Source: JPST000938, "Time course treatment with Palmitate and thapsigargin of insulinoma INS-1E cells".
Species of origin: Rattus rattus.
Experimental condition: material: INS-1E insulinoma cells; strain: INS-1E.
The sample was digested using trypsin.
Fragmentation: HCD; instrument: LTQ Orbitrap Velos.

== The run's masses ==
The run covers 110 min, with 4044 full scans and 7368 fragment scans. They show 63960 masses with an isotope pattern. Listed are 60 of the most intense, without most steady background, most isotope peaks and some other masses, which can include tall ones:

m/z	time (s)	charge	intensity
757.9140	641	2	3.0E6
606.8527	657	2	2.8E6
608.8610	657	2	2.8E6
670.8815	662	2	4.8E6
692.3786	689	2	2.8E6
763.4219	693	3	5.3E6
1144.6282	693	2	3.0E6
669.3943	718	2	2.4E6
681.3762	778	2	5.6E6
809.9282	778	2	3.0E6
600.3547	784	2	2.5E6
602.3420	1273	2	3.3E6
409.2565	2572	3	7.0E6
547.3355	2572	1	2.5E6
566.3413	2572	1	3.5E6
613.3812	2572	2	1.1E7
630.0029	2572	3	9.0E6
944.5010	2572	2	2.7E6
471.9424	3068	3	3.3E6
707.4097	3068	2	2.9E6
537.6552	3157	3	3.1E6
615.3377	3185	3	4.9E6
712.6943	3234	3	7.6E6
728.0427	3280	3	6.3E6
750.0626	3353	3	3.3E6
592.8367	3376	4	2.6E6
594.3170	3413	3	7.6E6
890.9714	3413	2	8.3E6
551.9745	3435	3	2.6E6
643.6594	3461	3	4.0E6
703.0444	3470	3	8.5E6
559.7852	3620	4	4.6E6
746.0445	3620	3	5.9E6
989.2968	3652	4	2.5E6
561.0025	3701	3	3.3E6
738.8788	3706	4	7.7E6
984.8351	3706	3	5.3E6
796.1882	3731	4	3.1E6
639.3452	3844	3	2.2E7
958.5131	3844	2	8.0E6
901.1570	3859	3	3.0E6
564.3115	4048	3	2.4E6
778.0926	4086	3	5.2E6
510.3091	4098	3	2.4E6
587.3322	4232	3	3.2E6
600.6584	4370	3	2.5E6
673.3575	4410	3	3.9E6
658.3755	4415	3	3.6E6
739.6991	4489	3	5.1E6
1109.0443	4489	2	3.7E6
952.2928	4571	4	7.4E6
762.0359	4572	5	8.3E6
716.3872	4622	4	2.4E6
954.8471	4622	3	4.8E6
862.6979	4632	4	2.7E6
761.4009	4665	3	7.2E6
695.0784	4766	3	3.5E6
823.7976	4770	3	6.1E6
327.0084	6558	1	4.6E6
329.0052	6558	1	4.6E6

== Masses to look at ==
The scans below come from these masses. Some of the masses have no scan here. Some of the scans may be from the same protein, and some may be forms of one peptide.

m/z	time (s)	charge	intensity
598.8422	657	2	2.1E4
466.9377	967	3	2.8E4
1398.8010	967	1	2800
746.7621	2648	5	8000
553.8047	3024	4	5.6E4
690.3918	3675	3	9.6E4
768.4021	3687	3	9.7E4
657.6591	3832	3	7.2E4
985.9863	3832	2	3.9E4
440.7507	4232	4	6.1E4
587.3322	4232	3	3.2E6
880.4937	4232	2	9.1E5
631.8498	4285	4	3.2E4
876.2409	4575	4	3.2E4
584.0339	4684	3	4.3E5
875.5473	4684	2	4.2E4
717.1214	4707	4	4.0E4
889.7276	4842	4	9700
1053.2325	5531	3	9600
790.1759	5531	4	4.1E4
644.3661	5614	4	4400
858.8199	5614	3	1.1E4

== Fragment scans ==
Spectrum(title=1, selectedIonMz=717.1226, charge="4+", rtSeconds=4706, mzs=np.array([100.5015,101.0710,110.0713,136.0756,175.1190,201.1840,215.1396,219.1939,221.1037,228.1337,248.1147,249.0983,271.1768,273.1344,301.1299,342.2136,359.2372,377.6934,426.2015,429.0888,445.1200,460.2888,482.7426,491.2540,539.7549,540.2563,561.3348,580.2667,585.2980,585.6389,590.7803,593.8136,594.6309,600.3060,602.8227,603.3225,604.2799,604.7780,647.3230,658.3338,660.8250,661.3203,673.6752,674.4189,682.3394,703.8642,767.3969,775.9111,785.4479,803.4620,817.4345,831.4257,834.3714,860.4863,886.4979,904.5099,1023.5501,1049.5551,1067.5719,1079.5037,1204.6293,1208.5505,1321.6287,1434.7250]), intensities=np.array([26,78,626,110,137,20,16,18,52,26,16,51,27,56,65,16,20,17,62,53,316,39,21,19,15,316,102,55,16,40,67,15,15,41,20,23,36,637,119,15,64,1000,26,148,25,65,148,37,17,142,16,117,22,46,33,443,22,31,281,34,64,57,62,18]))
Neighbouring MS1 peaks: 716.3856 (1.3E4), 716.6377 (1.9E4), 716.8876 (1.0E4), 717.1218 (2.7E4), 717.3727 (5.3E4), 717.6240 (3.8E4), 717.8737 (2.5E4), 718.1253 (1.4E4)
Annotation: 175.1190 -> y1 +R | 359.2372 -> y3 +AI | 460.2888 -> y4 +T | 561.3348 -> y5 +T | 674.4189 -> y6 +L | 803.4620 -> y7 +E | 904.5099 -> y8 +T | 1067.5719 -> y9 +Y | 1204.6293 -> y10 +H | 602.8227 -> y10^2+ | 580.2667 -> b2 +(itraq8)-C(cam)D | 426.2015 -> b4^2+ +RD | 482.7426 -> b5^2+ +L | 1079.5037 -> b6 +D | 540.2563 -> b6^2+ | 1208.5505 -> b7 +E | 604.7780 -> b7^2+ | 1321.6287 -> b8 +L | 661.3203 -> b8^2+ | 1434.7250 -> b9 +I | 767.3969 -> b10^2+ +V | 831.4257 -> b11^2+ +Q | 600.3060 -> b12^3+ +H | 271.1768 -> y2-17 | 342.2136 -> y3-17 | 785.4479 -> y7-18 | 886.4979 -> y8-18 | 1049.5551 -> y9-18 | 593.8136 -> y10-18^2+ | 658.3338 -> y11-17^2+ | 834.3714 -> b4-17 | 215.1396 -> int. LT | 228.1337 -> int. VQ | 273.1344 -> int. HY-28 | 301.1299 -> int. HY | 101.0710 -> imm. Q | 110.0713 -> imm. H | 136.0756 -> imm. Y | 603.3225 -> y10^2+ isotope
Peptide candidates:
#1 (itraq8)-C(cam)DRDLDELIVQHYTELTTAIR (0.99)
Source protein: Exocyst complex component 4 (Exoc4, Q62824, Rattus norvegicus)

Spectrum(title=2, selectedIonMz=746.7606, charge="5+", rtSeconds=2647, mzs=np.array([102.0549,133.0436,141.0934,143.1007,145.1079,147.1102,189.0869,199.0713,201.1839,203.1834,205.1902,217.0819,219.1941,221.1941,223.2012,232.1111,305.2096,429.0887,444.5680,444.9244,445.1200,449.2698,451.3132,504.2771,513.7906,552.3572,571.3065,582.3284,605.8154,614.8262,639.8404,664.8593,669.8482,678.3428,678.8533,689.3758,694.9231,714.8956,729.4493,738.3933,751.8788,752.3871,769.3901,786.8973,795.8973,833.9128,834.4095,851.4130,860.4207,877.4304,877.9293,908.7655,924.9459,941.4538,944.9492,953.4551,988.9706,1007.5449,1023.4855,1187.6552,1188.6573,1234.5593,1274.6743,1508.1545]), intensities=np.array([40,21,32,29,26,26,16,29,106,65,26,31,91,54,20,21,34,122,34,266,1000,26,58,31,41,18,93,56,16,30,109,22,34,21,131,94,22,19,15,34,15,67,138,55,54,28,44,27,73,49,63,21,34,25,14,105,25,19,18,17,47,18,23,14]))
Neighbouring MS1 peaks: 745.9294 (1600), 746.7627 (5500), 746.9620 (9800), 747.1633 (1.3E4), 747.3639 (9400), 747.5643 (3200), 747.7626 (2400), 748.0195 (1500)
Annotation: 451.3132 -> y1 +K(itraq8) | 552.3572 -> y2 +T | 1007.5449 -> y6 | 504.2771 -> y6^2+ | 582.3284 -> y7^2+ +R | 639.8404 -> y8^2+ +D | 689.3758 -> y9^2+ +V | 769.3901 -> y10^2+ +C(cam) | 833.9128 -> y11^2+ +E | 877.4304 -> y12^2+ +S | 941.4538 -> y14^2+ +GA | 449.2698 -> b2^2+ +(itraq8)-C(cam)K(itraq8) | 513.7906 -> b3^2+ +E | 571.3065 -> b4^2+ +D | 614.8262 -> b5^2+ +S | 678.8533 -> b6^2+ +Q | 752.3871 -> b7^2+ +F | 795.8973 -> b8^2+ +S | 860.4207 -> b9^2+ +E | 924.9459 -> b10^2+ +E | 953.4551 -> b11^2+ +G | 988.9706 -> b12^2+ +A | 605.8154 -> b5-18^2+ | 669.8482 -> b6-18^2+ | 786.8973 -> b8-18^2+ | 851.4130 -> b9-18^2+ | 944.9492 -> b11-17^2+ | 1023.4855 -> b13-18^2+ | 102.0549 -> imm. E | 133.0436 -> imm. C(cam) | 305.2096 -> whole tag | 834.4095 -> y11^2+ isotope | 877.9293 -> y12^2+ isotope
Peptide candidates:
#1 (itraq8)-C(cam)K(itraq8)EDSQFSEEGASEC(cam)VDRPPC(cam)TTK(itraq8) (0.99)
Source protein: Similar to RIKEN cDNA 9330182L06 (Predicted), isoform CRA_a (Elapor2, A6K224, Rattus norvegicus)

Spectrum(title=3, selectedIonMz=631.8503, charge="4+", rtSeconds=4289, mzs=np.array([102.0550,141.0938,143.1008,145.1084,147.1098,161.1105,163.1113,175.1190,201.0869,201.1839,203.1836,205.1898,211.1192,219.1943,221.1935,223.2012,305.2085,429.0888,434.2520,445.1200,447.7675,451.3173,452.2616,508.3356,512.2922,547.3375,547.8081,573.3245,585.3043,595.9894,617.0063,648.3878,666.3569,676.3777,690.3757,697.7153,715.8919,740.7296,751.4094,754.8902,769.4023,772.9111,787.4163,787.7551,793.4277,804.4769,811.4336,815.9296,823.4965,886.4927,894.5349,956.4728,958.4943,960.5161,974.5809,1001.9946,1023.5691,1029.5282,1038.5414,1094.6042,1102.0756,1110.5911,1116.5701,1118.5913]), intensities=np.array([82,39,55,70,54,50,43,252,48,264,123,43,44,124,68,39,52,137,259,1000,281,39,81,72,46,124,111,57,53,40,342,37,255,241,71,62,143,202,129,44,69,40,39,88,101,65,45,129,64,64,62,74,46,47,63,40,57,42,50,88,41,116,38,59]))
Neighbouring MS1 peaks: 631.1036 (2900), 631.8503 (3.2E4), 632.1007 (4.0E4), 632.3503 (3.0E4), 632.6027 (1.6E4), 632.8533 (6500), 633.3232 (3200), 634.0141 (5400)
Annotation: 175.1190 -> y1 +R | 823.4965 -> y4 +SK(itraq8)E | 894.5349 -> y5 +A | 447.7675 -> y5^2+ | 1023.5691 -> y6 +E | 512.2922 -> y6^2+ | 1094.6042 -> y7 +A | 547.8081 -> y7^2+ | 690.3757 -> y10^2+ +DAV | 754.8902 -> y11^2+ +E | 811.4336 -> y12^2+ +L | 617.0063 -> y14^3+ +AR | 697.7153 -> y16^3+ +LE | 434.2520 -> b1 +(itraq8)-E | 547.3375 -> b2 +L | 676.3777 -> b3 +E | 452.2616 -> b5^2+ +AR | 573.3245 -> b7^2+ +LE | 666.3569 -> b9^2+ +DA | 715.8919 -> b10^2+ +V | 751.4094 -> b11^2+ +A | 815.9296 -> b12^2+ +E | 886.4927 -> b5-17 | 648.3878 -> a3 | 201.0869 -> int. EA | 102.0550 -> imm. E | 305.2085 -> whole tag
Peptide candidates:
#1 (itraq8)-ELEARLEDAVAEASK(itraq8)ER (0.99)
Source protein: Serine/threonine-protein kinase MRCK beta (Cdc42bpb, Q7TT49, Rattus norvegicus)

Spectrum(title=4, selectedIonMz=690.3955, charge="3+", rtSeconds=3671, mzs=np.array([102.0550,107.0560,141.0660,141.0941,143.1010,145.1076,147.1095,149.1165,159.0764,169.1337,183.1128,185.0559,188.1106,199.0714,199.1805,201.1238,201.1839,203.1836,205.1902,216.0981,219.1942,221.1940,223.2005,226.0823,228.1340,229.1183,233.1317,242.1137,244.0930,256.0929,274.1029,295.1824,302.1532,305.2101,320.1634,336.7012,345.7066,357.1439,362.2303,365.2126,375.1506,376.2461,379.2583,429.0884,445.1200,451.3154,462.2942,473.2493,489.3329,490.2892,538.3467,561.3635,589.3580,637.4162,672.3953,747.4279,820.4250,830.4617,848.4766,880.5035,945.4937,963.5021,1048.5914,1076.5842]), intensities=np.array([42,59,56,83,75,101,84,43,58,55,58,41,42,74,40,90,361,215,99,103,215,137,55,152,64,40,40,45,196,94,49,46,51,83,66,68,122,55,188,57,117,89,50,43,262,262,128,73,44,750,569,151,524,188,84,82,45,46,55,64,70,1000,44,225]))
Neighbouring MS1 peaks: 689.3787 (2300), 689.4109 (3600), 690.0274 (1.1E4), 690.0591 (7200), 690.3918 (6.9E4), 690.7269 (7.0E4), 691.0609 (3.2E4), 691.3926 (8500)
Annotation: 451.3154 -> y1 +K(itraq8) | 538.3467 -> y2 +S | 637.4162 -> y3 +V | 880.5035 -> y5 +NE | 362.2303 -> b1 +(itraq8)-G | 490.2892 -> b2 +Q | 589.3580 -> b3 +V | 747.4279 -> b5 +TG | 848.4766 -> b6 +T | 963.5021 -> b7 +D | 1076.5842 -> b8 +L | 672.3953 -> b4-18 | 830.4617 -> b6-18 | 945.4937 -> b7-18 | 462.2942 -> a2 | 561.3635 -> a3 | 1048.5914 -> a8 | 141.0660 -> int. TG-18 | 159.0764 -> int. TG | 183.1128 -> int. VT-18 | 201.1238 -> int. VT | 216.0981 -> int. NE-28 | 226.0823 -> int. NE-18 | 228.1340 -> int. QV | 229.1183 -> int. DL | 244.0930 -> int. NE | 256.0929 -> int. GTD-18 | 274.1029 -> int. GTD | 375.1506 -> int. TGTD | 102.0550 -> imm. E | 305.2101 -> whole tag
Peptide candidates:
#1 (itraq8)-GQVTGTDLINEVSK(itraq8) (0.99)
Source protein: Sterol-4-alpha-carboxylate 3-dehydrogenase, decarboxylating (Nsdhl, Q5PPL3, Rattus norvegicus)

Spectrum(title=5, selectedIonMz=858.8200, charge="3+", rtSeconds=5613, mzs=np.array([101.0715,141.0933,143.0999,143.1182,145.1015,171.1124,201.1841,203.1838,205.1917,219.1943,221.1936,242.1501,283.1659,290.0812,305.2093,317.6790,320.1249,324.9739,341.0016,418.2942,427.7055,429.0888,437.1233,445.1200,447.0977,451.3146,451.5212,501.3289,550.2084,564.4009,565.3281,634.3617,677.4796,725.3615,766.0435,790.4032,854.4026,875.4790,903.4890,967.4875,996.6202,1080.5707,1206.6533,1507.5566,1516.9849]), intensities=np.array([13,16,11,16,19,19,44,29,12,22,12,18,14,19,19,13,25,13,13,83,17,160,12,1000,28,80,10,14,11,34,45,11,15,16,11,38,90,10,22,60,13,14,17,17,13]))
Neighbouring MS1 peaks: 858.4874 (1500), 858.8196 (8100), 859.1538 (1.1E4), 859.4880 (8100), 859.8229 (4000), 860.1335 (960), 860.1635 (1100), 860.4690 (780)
Annotation: 451.3146 -> y1 +K(itraq8) | 564.4009 -> y2 +I | 677.4796 -> y3 +L | 418.2942 -> b1 +(itraq8)-I | 565.3281 -> b2 +M(ox) | 725.3615 -> b3 +C(cam) | 854.4026 -> b4 +E | 967.4875 -> b5 +I | 1080.5707 -> b6 +L | 501.3289 -> b2-64 | 790.4032 -> b4-64 | 903.4890 -> b5-64 | 320.1249 -> int. GDF | 101.0715 -> imm. Q | 305.2093 -> whole tag
Peptide candidates:
#1 (itraq8)-IM(ox)C(cam)EILSGLQLGDFLIK(itraq8) (0.99)
Source protein: a variant or close relative of Histidine--tRNA ligase, cytoplasmic (Hars1, Q4QQV4, Rattus norvegicus)

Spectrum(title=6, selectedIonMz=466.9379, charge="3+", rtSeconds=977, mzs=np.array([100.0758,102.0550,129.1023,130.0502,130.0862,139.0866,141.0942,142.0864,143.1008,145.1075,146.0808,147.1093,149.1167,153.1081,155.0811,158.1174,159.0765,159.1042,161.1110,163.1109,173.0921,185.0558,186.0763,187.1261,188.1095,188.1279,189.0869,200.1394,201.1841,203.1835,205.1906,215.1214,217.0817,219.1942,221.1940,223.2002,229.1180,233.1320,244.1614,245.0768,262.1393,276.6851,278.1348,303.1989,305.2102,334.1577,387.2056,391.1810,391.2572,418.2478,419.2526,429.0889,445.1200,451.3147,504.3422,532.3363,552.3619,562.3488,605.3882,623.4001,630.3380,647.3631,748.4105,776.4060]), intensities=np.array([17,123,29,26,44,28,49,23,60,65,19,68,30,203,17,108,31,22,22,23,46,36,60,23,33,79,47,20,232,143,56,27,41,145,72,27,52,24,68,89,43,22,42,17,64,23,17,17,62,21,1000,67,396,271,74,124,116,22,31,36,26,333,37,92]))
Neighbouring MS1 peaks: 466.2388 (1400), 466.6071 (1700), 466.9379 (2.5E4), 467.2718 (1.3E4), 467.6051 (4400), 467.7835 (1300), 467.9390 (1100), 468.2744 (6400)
Annotation: 451.3147 -> y1 +K(itraq8) | 552.3619 -> y2 +T | 276.6851 -> y2^2+ | 623.4001 -> y3 +A | 419.2526 -> b1 +(itraq8)-N | 532.3363 -> b2 +I | 647.3631 -> b3 +D | 776.4060 -> b4 +E | 605.3882 -> y3-18 | 303.1989 -> y3-18^2+ | 630.3380 -> b3-17 | 391.2572 -> a1 | 504.3422 -> a2 | 748.4105 -> a4 | 155.0811 -> int. AT-18 | 173.0921 -> int. AT | 217.0817 -> int. DE-28 | 229.1180 -> int. ID | 245.0768 -> int. DE | 102.0550 -> imm. E | 305.2102 -> whole tag
Peptide candidates:
#1 (itraq8)-NIDEATK(itraq8) (0.99)
Source protein: Glycylpeptide N-tetradecanoyltransferase (Nmt2, A0A8I5ZLL5, Rattus norvegicus)

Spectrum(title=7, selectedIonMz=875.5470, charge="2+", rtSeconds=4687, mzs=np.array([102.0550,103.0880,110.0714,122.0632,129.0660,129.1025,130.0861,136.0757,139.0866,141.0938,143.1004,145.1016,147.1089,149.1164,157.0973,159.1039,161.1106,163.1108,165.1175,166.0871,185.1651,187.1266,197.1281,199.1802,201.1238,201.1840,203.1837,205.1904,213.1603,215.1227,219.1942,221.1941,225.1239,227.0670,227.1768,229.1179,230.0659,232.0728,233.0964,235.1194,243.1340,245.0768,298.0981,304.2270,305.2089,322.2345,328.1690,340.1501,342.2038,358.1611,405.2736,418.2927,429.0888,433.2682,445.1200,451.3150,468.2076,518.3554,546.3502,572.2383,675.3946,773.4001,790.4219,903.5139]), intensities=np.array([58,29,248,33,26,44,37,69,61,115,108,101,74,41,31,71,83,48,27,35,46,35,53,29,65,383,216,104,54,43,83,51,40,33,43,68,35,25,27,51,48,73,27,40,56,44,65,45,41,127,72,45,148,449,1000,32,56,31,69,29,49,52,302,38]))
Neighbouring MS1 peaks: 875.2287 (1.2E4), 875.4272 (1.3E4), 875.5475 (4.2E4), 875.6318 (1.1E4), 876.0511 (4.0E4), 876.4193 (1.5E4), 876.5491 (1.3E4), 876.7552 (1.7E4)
Annotation: 451.3150 -> y1 +K(itraq8) | 433.2682 -> b1 +(itraq8)-Q | 546.3502 -> b2 +L | 675.3946 -> b3 +E | 790.4219 -> b4 +D | 903.5139 -> b5 +I | 773.4001 -> b4-17 | 405.2736 -> a1 | 518.3554 -> a2 | 102.0550 -> imm. E | 305.2089 -> whole tag
Peptide candidates:
#1 (itraq8)-QLEDILVLAK(itraq8) (0.99)
Source protein: Microtubule-actin cross-linking factor 1 (Macf1, D3ZHV2, Rattus norvegicus)

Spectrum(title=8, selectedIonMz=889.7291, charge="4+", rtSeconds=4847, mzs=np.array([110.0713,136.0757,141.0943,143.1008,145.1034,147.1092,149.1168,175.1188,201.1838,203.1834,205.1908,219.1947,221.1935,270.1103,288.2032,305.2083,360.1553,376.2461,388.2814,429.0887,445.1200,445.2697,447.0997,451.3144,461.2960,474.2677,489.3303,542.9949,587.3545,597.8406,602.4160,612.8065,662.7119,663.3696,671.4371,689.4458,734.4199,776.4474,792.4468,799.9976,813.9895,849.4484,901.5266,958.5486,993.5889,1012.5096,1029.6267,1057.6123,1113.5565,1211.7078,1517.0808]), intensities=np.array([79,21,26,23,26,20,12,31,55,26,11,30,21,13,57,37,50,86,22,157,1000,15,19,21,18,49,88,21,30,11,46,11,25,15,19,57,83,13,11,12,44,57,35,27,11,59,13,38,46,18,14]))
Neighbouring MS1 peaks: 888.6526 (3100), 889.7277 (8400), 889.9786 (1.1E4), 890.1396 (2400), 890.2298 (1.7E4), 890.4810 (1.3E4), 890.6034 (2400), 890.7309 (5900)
Annotation: 175.1188 -> y1 +R | 288.2032 -> y2 +I | 474.2677 -> y4 +GE | 587.3545 -> y5 +L | 734.4199 -> y6 +F | 849.4484 -> y7 +D | 1012.5096 -> y8 +Y | 1113.5565 -> y9 +T | 376.2461 -> b1 +(itraq8)-A | 489.3303 -> b2 +L | 602.4160 -> b3 +L | 689.4458 -> b4 +S | 901.5266 -> b6 +PD | 958.5486 -> b7 +G | 1057.6123 -> b8 +V | 597.8406 -> b9^2+ +H | 813.9895 -> b10^2+ +K(itraq8) | 542.9949 -> b10^3+ | 662.7119 -> b13^3+ +PFD | 612.8065 -> y10-17^2+ | 671.4371 -> b4-18 | 1029.6267 -> a8 | 270.1103 -> int. PDG | 360.1553 -> int. PFD | 792.4468 -> int. K(itraq8)PFD | 110.0713 -> imm. H | 136.0757 -> imm. Y | 305.2083 -> whole tag
Peptide candidates:
#1 (itraq8)-ALLSPDGVHK(itraq8)PFDLSEQTYDFLGEIR (0.99)
Source protein: Nephrocystin 1 (Nphp1, A0ABK0LIM9, Rattus norvegicus)

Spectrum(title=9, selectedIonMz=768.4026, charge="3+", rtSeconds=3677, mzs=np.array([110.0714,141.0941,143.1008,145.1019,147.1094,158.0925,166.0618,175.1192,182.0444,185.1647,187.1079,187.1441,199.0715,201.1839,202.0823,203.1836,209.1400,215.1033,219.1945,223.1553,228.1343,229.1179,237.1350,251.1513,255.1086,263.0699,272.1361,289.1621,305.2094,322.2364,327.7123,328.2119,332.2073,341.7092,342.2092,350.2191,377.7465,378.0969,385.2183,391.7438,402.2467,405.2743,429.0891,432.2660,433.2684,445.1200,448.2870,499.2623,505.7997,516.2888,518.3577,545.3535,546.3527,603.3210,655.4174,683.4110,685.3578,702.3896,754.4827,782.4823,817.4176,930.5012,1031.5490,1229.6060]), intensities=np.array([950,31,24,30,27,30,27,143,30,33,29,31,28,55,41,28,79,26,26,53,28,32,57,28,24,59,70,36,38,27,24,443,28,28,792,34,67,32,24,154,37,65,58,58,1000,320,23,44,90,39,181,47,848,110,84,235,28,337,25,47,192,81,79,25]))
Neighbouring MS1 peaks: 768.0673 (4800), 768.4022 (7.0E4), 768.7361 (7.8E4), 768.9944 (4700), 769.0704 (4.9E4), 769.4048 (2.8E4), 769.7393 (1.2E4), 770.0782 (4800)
Annotation: 175.1192 -> y1 +R | 289.1621 -> y2 +N | 402.2467 -> y3 +L | 516.2888 -> y4 +N | 603.3210 -> y5 +S | 702.3896 -> y6 +V | 817.4176 -> y7 +D | 930.5012 -> y8 +I | 1031.5490 -> y9 +T | 433.2684 -> b1 +(itraq8)-Q | 546.3527 -> b2 +I | 683.4110 -> b3 +H | 342.2092 -> b3^2+ | 782.4823 -> b4 +V | 391.7438 -> b4^2+ | 448.2870 -> b5^2+ +I | 505.7997 -> b6^2+ +D | 158.0925 -> y1-17 | 272.1361 -> y2-17 | 385.2183 -> y3-17 | 499.2623 -> y4-17 | 685.3578 -> y6-17 | 1229.6060 -> y11-64 | 405.2743 -> a1 | 518.3577 -> a2 | 655.4174 -> a3 | 754.4827 -> a4 | 187.1079 -> int. VS | 202.0823 -> int. SN | 209.1400 -> int. HV-28 | 215.1033 -> int. DV | 223.1553 -> int. IH-28 | 228.1343 -> int. NL | 229.1179 -> int. ID | 237.1350 -> int. HV | 251.1513 -> int. IH | 263.0699 -> int. DM(ox) | 350.2191 -> int. IHV | 378.0969 -> int. DM(ox)D | 110.0714 -> imm. H | 305.2094 -> whole tag
Peptide candidates:
#1 (itraq8)-QIHVIDM(ox)DTIDVSNLNR (0.99)
Source protein: NEDD8-activating enzyme E1 catalytic subunit (Uba3, Q99MI7, Rattus norvegicus)

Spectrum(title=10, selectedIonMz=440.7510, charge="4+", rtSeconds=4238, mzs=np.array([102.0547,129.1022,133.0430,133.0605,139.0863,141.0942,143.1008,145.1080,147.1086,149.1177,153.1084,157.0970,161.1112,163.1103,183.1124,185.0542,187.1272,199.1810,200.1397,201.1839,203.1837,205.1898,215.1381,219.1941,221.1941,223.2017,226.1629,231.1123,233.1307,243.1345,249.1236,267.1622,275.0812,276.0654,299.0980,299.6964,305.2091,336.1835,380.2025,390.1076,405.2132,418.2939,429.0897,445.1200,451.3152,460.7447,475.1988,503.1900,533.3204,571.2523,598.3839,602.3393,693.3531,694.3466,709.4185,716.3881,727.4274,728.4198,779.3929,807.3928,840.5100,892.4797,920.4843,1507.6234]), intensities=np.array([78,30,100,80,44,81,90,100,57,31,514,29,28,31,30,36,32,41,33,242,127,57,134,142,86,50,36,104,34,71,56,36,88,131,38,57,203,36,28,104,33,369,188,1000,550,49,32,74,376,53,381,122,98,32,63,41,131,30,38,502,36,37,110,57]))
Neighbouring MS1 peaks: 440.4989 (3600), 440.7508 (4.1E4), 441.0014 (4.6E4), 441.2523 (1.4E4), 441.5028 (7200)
Annotation: 451.3152 -> y1 +K(itraq8) | 226.1629 -> y1^2+ | 598.3839 -> y2 +F | 299.6964 -> y2^2+ | 727.4274 -> y3 +E | 840.5100 -> y4 +L | 418.2939 -> b1 +(itraq8)-I | 533.3204 -> b2 +D | 693.3531 -> b3 +C(cam) | 807.3928 -> b4 +N | 920.4843 -> b5 +L | 709.4185 -> y3-18 | 779.3929 -> a4 | 892.4797 -> a5 | 390.1076 -> int. DC(cam)N | 503.1900 -> int. DC(cam)NL | 102.0547 -> imm. E | 133.0430 -> imm. C(cam) | 305.2091 -> whole tag | 694.3466 -> b3 isotope | 728.4198 -> y3 isotope
Peptide candidates:
#1 (itraq8)-IDC(cam)NLLEFK(itraq8) (0.99)
Source protein: V-type proton ATPase subunit C 1 (Atp6v1c1, Q5FVI6, Rattus norvegicus)

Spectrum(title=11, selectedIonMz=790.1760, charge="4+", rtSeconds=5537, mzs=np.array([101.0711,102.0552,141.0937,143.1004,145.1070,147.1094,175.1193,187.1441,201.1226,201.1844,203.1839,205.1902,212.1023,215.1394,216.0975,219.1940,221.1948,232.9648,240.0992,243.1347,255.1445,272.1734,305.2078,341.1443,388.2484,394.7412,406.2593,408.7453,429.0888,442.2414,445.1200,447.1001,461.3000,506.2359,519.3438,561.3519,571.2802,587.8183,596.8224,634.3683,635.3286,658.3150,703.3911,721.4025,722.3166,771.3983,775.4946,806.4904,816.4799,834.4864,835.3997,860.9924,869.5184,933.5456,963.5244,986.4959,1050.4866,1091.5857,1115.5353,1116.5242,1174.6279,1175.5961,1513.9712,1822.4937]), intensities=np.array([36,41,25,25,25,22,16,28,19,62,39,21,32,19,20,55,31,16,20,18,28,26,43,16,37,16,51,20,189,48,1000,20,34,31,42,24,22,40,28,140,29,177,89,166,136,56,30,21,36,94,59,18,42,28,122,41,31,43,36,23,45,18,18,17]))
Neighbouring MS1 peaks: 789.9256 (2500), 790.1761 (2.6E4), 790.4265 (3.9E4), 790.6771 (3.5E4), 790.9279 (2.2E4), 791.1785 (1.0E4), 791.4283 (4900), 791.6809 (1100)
Annotation: 175.1193 -> y1 +R | 272.1734 -> y2 +P | 506.2359 -> y4 +M(ox)S | 722.3166 -> y6 +SE | 835.3997 -> y7 +I | 1050.4866 -> y9 +NT | 406.2593 -> b1 +(itraq8)-T | 519.3438 -> b2 +L | 634.3683 -> b3 +D | 721.4025 -> b4 +S | 834.4864 -> b5 +L | 963.5244 -> b6 +E | 1091.5857 -> b7 +Q | 869.5184 -> b10^2+ +TIK(itraq8) | 933.5456 -> b11^2+ +Q | 255.1445 -> y2-17 | 442.2414 -> y4-64 | 571.2802 -> y5-64 | 658.3150 -> y6-64 | 771.3983 -> y7-64 | 986.4959 -> y9-64 | 1115.5353 -> y10-64 | 703.3911 -> b4-18 | 816.4799 -> b5-18 | 1174.6279 -> b8-18 | 1175.5961 -> b8-17 | 860.9924 -> b10-17^2+ | 806.4904 -> a5 | 775.4946 -> int. QTIK(itraq8) | 101.0711 -> imm. Q | 102.0552 -> imm. E | 305.2078 -> whole tag | 1116.5242 -> y10-64 isotope
Peptide candidates:
#1 (itraq8)-TLDSLEQTIK(itraq8)QLENTISEM(ox)SPR (0.99)
Source protein: Enhancer trap locus 4 (Etl4, A0A8I6GEH8, Rattus norvegicus)

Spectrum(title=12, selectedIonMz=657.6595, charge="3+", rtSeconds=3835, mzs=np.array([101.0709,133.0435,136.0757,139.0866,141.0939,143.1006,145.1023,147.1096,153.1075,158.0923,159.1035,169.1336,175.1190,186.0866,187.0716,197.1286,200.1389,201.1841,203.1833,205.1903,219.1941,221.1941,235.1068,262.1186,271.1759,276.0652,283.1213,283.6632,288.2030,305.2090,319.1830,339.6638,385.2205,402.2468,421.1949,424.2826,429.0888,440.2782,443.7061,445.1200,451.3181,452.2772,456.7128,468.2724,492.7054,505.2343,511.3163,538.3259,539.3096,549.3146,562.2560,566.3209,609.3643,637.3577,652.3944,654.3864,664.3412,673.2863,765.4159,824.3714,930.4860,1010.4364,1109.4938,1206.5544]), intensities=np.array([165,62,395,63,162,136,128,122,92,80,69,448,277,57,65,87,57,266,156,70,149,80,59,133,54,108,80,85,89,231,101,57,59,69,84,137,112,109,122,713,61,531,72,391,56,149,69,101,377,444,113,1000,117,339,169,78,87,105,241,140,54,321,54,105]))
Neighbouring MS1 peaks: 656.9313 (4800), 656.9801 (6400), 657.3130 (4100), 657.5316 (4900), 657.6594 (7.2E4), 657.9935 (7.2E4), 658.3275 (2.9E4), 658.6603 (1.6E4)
Annotation: 175.1190 -> y1 +R | 288.2030 -> y2 +I | 402.2468 -> y3 +N | 549.3146 -> y4 +F | 664.3412 -> y5 +D | 824.3714 -> y6 +C(cam) | 1010.4364 -> y8 +GE | 1109.4938 -> y9 +V | 1206.5544 -> y10 +P | 452.2772 -> b1 +(itraq8)-F | 566.3209 -> b2 +N | 637.3577 -> b3 +A | 765.4159 -> b4 +Q | 158.0923 -> y1-17 | 271.1759 -> y2-17 | 385.2205 -> y3-17 | 424.2826 -> a1 | 538.3259 -> a2 | 609.3643 -> a3 | 101.0709 -> imm. Q | 133.0435 -> imm. C(cam) | 305.2090 -> whole tag
Peptide candidates:
#1 (itraq8)-FNAQPVGEC(cam)DFNIR (0.99)
Source protein: mRNA-capping enzyme (Rngtt, A6IIL7, Rattus norvegicus)

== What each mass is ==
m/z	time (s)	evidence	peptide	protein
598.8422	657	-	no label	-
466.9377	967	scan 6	(itraq8)-NIDEATK(itraq8)	Nmt2
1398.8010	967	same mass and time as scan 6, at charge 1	(itraq8)-NIDEATK(itraq8)	Nmt2
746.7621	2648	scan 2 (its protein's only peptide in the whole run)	(itraq8)-C(cam)K(itraq8)EDSQFSEEGASEC(cam)VDRPPC(cam)TTK(itraq8)	Elapor2 (rests on one peptide)
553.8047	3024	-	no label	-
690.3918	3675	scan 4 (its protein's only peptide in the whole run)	(itraq8)-GQVTGTDLINEVSK(itraq8)	Nsdhl (rests on one peptide)
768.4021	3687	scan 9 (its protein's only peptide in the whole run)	(itraq8)-QIHVIDM(ox)DTIDVSNLNR	Uba3 (rests on one peptide)
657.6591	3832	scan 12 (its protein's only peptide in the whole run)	(itraq8)-FNAQPVGEC(cam)DFNIR	Rngtt (rests on one peptide)
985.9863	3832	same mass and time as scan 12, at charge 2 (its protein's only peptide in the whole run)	(itraq8)-FNAQPVGEC(cam)DFNIR	Rngtt (rests on one peptide)
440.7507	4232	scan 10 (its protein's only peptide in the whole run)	(itraq8)-IDC(cam)NLLEFK(itraq8)	Atp6v1c1 (rests on one peptide)
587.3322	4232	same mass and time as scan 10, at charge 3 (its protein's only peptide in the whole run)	(itraq8)-IDC(cam)NLLEFK(itraq8)	Atp6v1c1 (rests on one peptide)
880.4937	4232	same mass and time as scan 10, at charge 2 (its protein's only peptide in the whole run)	(itraq8)-IDC(cam)NLLEFK(itraq8)	Atp6v1c1 (rests on one peptide)
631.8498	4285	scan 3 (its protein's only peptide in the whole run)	(itraq8)-ELEARLEDAVAEASK(itraq8)ER	Cdc42bpb (rests on one peptide)
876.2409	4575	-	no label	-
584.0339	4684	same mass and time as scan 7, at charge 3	(itraq8)-QLEDILVLAK(itraq8)	Macf1
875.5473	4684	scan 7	(itraq8)-QLEDILVLAK(itraq8)	Macf1
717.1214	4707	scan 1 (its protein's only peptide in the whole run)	(itraq8)-C(cam)DRDLDELIVQHYTELTTAIR	Exoc4 (rests on one peptide)
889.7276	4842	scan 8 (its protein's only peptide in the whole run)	(itraq8)-ALLSPDGVHK(itraq8)PFDLSEQTYDFLGEIR	Nphp1 (rests on one peptide)
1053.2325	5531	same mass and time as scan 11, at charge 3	(itraq8)-TLDSLEQTIK(itraq8)QLENTISEM(ox)SPR	Etl4
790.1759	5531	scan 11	(itraq8)-TLDSLEQTIK(itraq8)QLENTISEM(ox)SPR	Etl4
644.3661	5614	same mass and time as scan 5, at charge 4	(itraq8)-IM(ox)C(cam)EILSGLQLGDFLIK(itraq8)	a variant or close relative of Hars1
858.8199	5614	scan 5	(itraq8)-IM(ox)C(cam)EILSGLQLGDFLIK(itraq8)	a variant or close relative of Hars1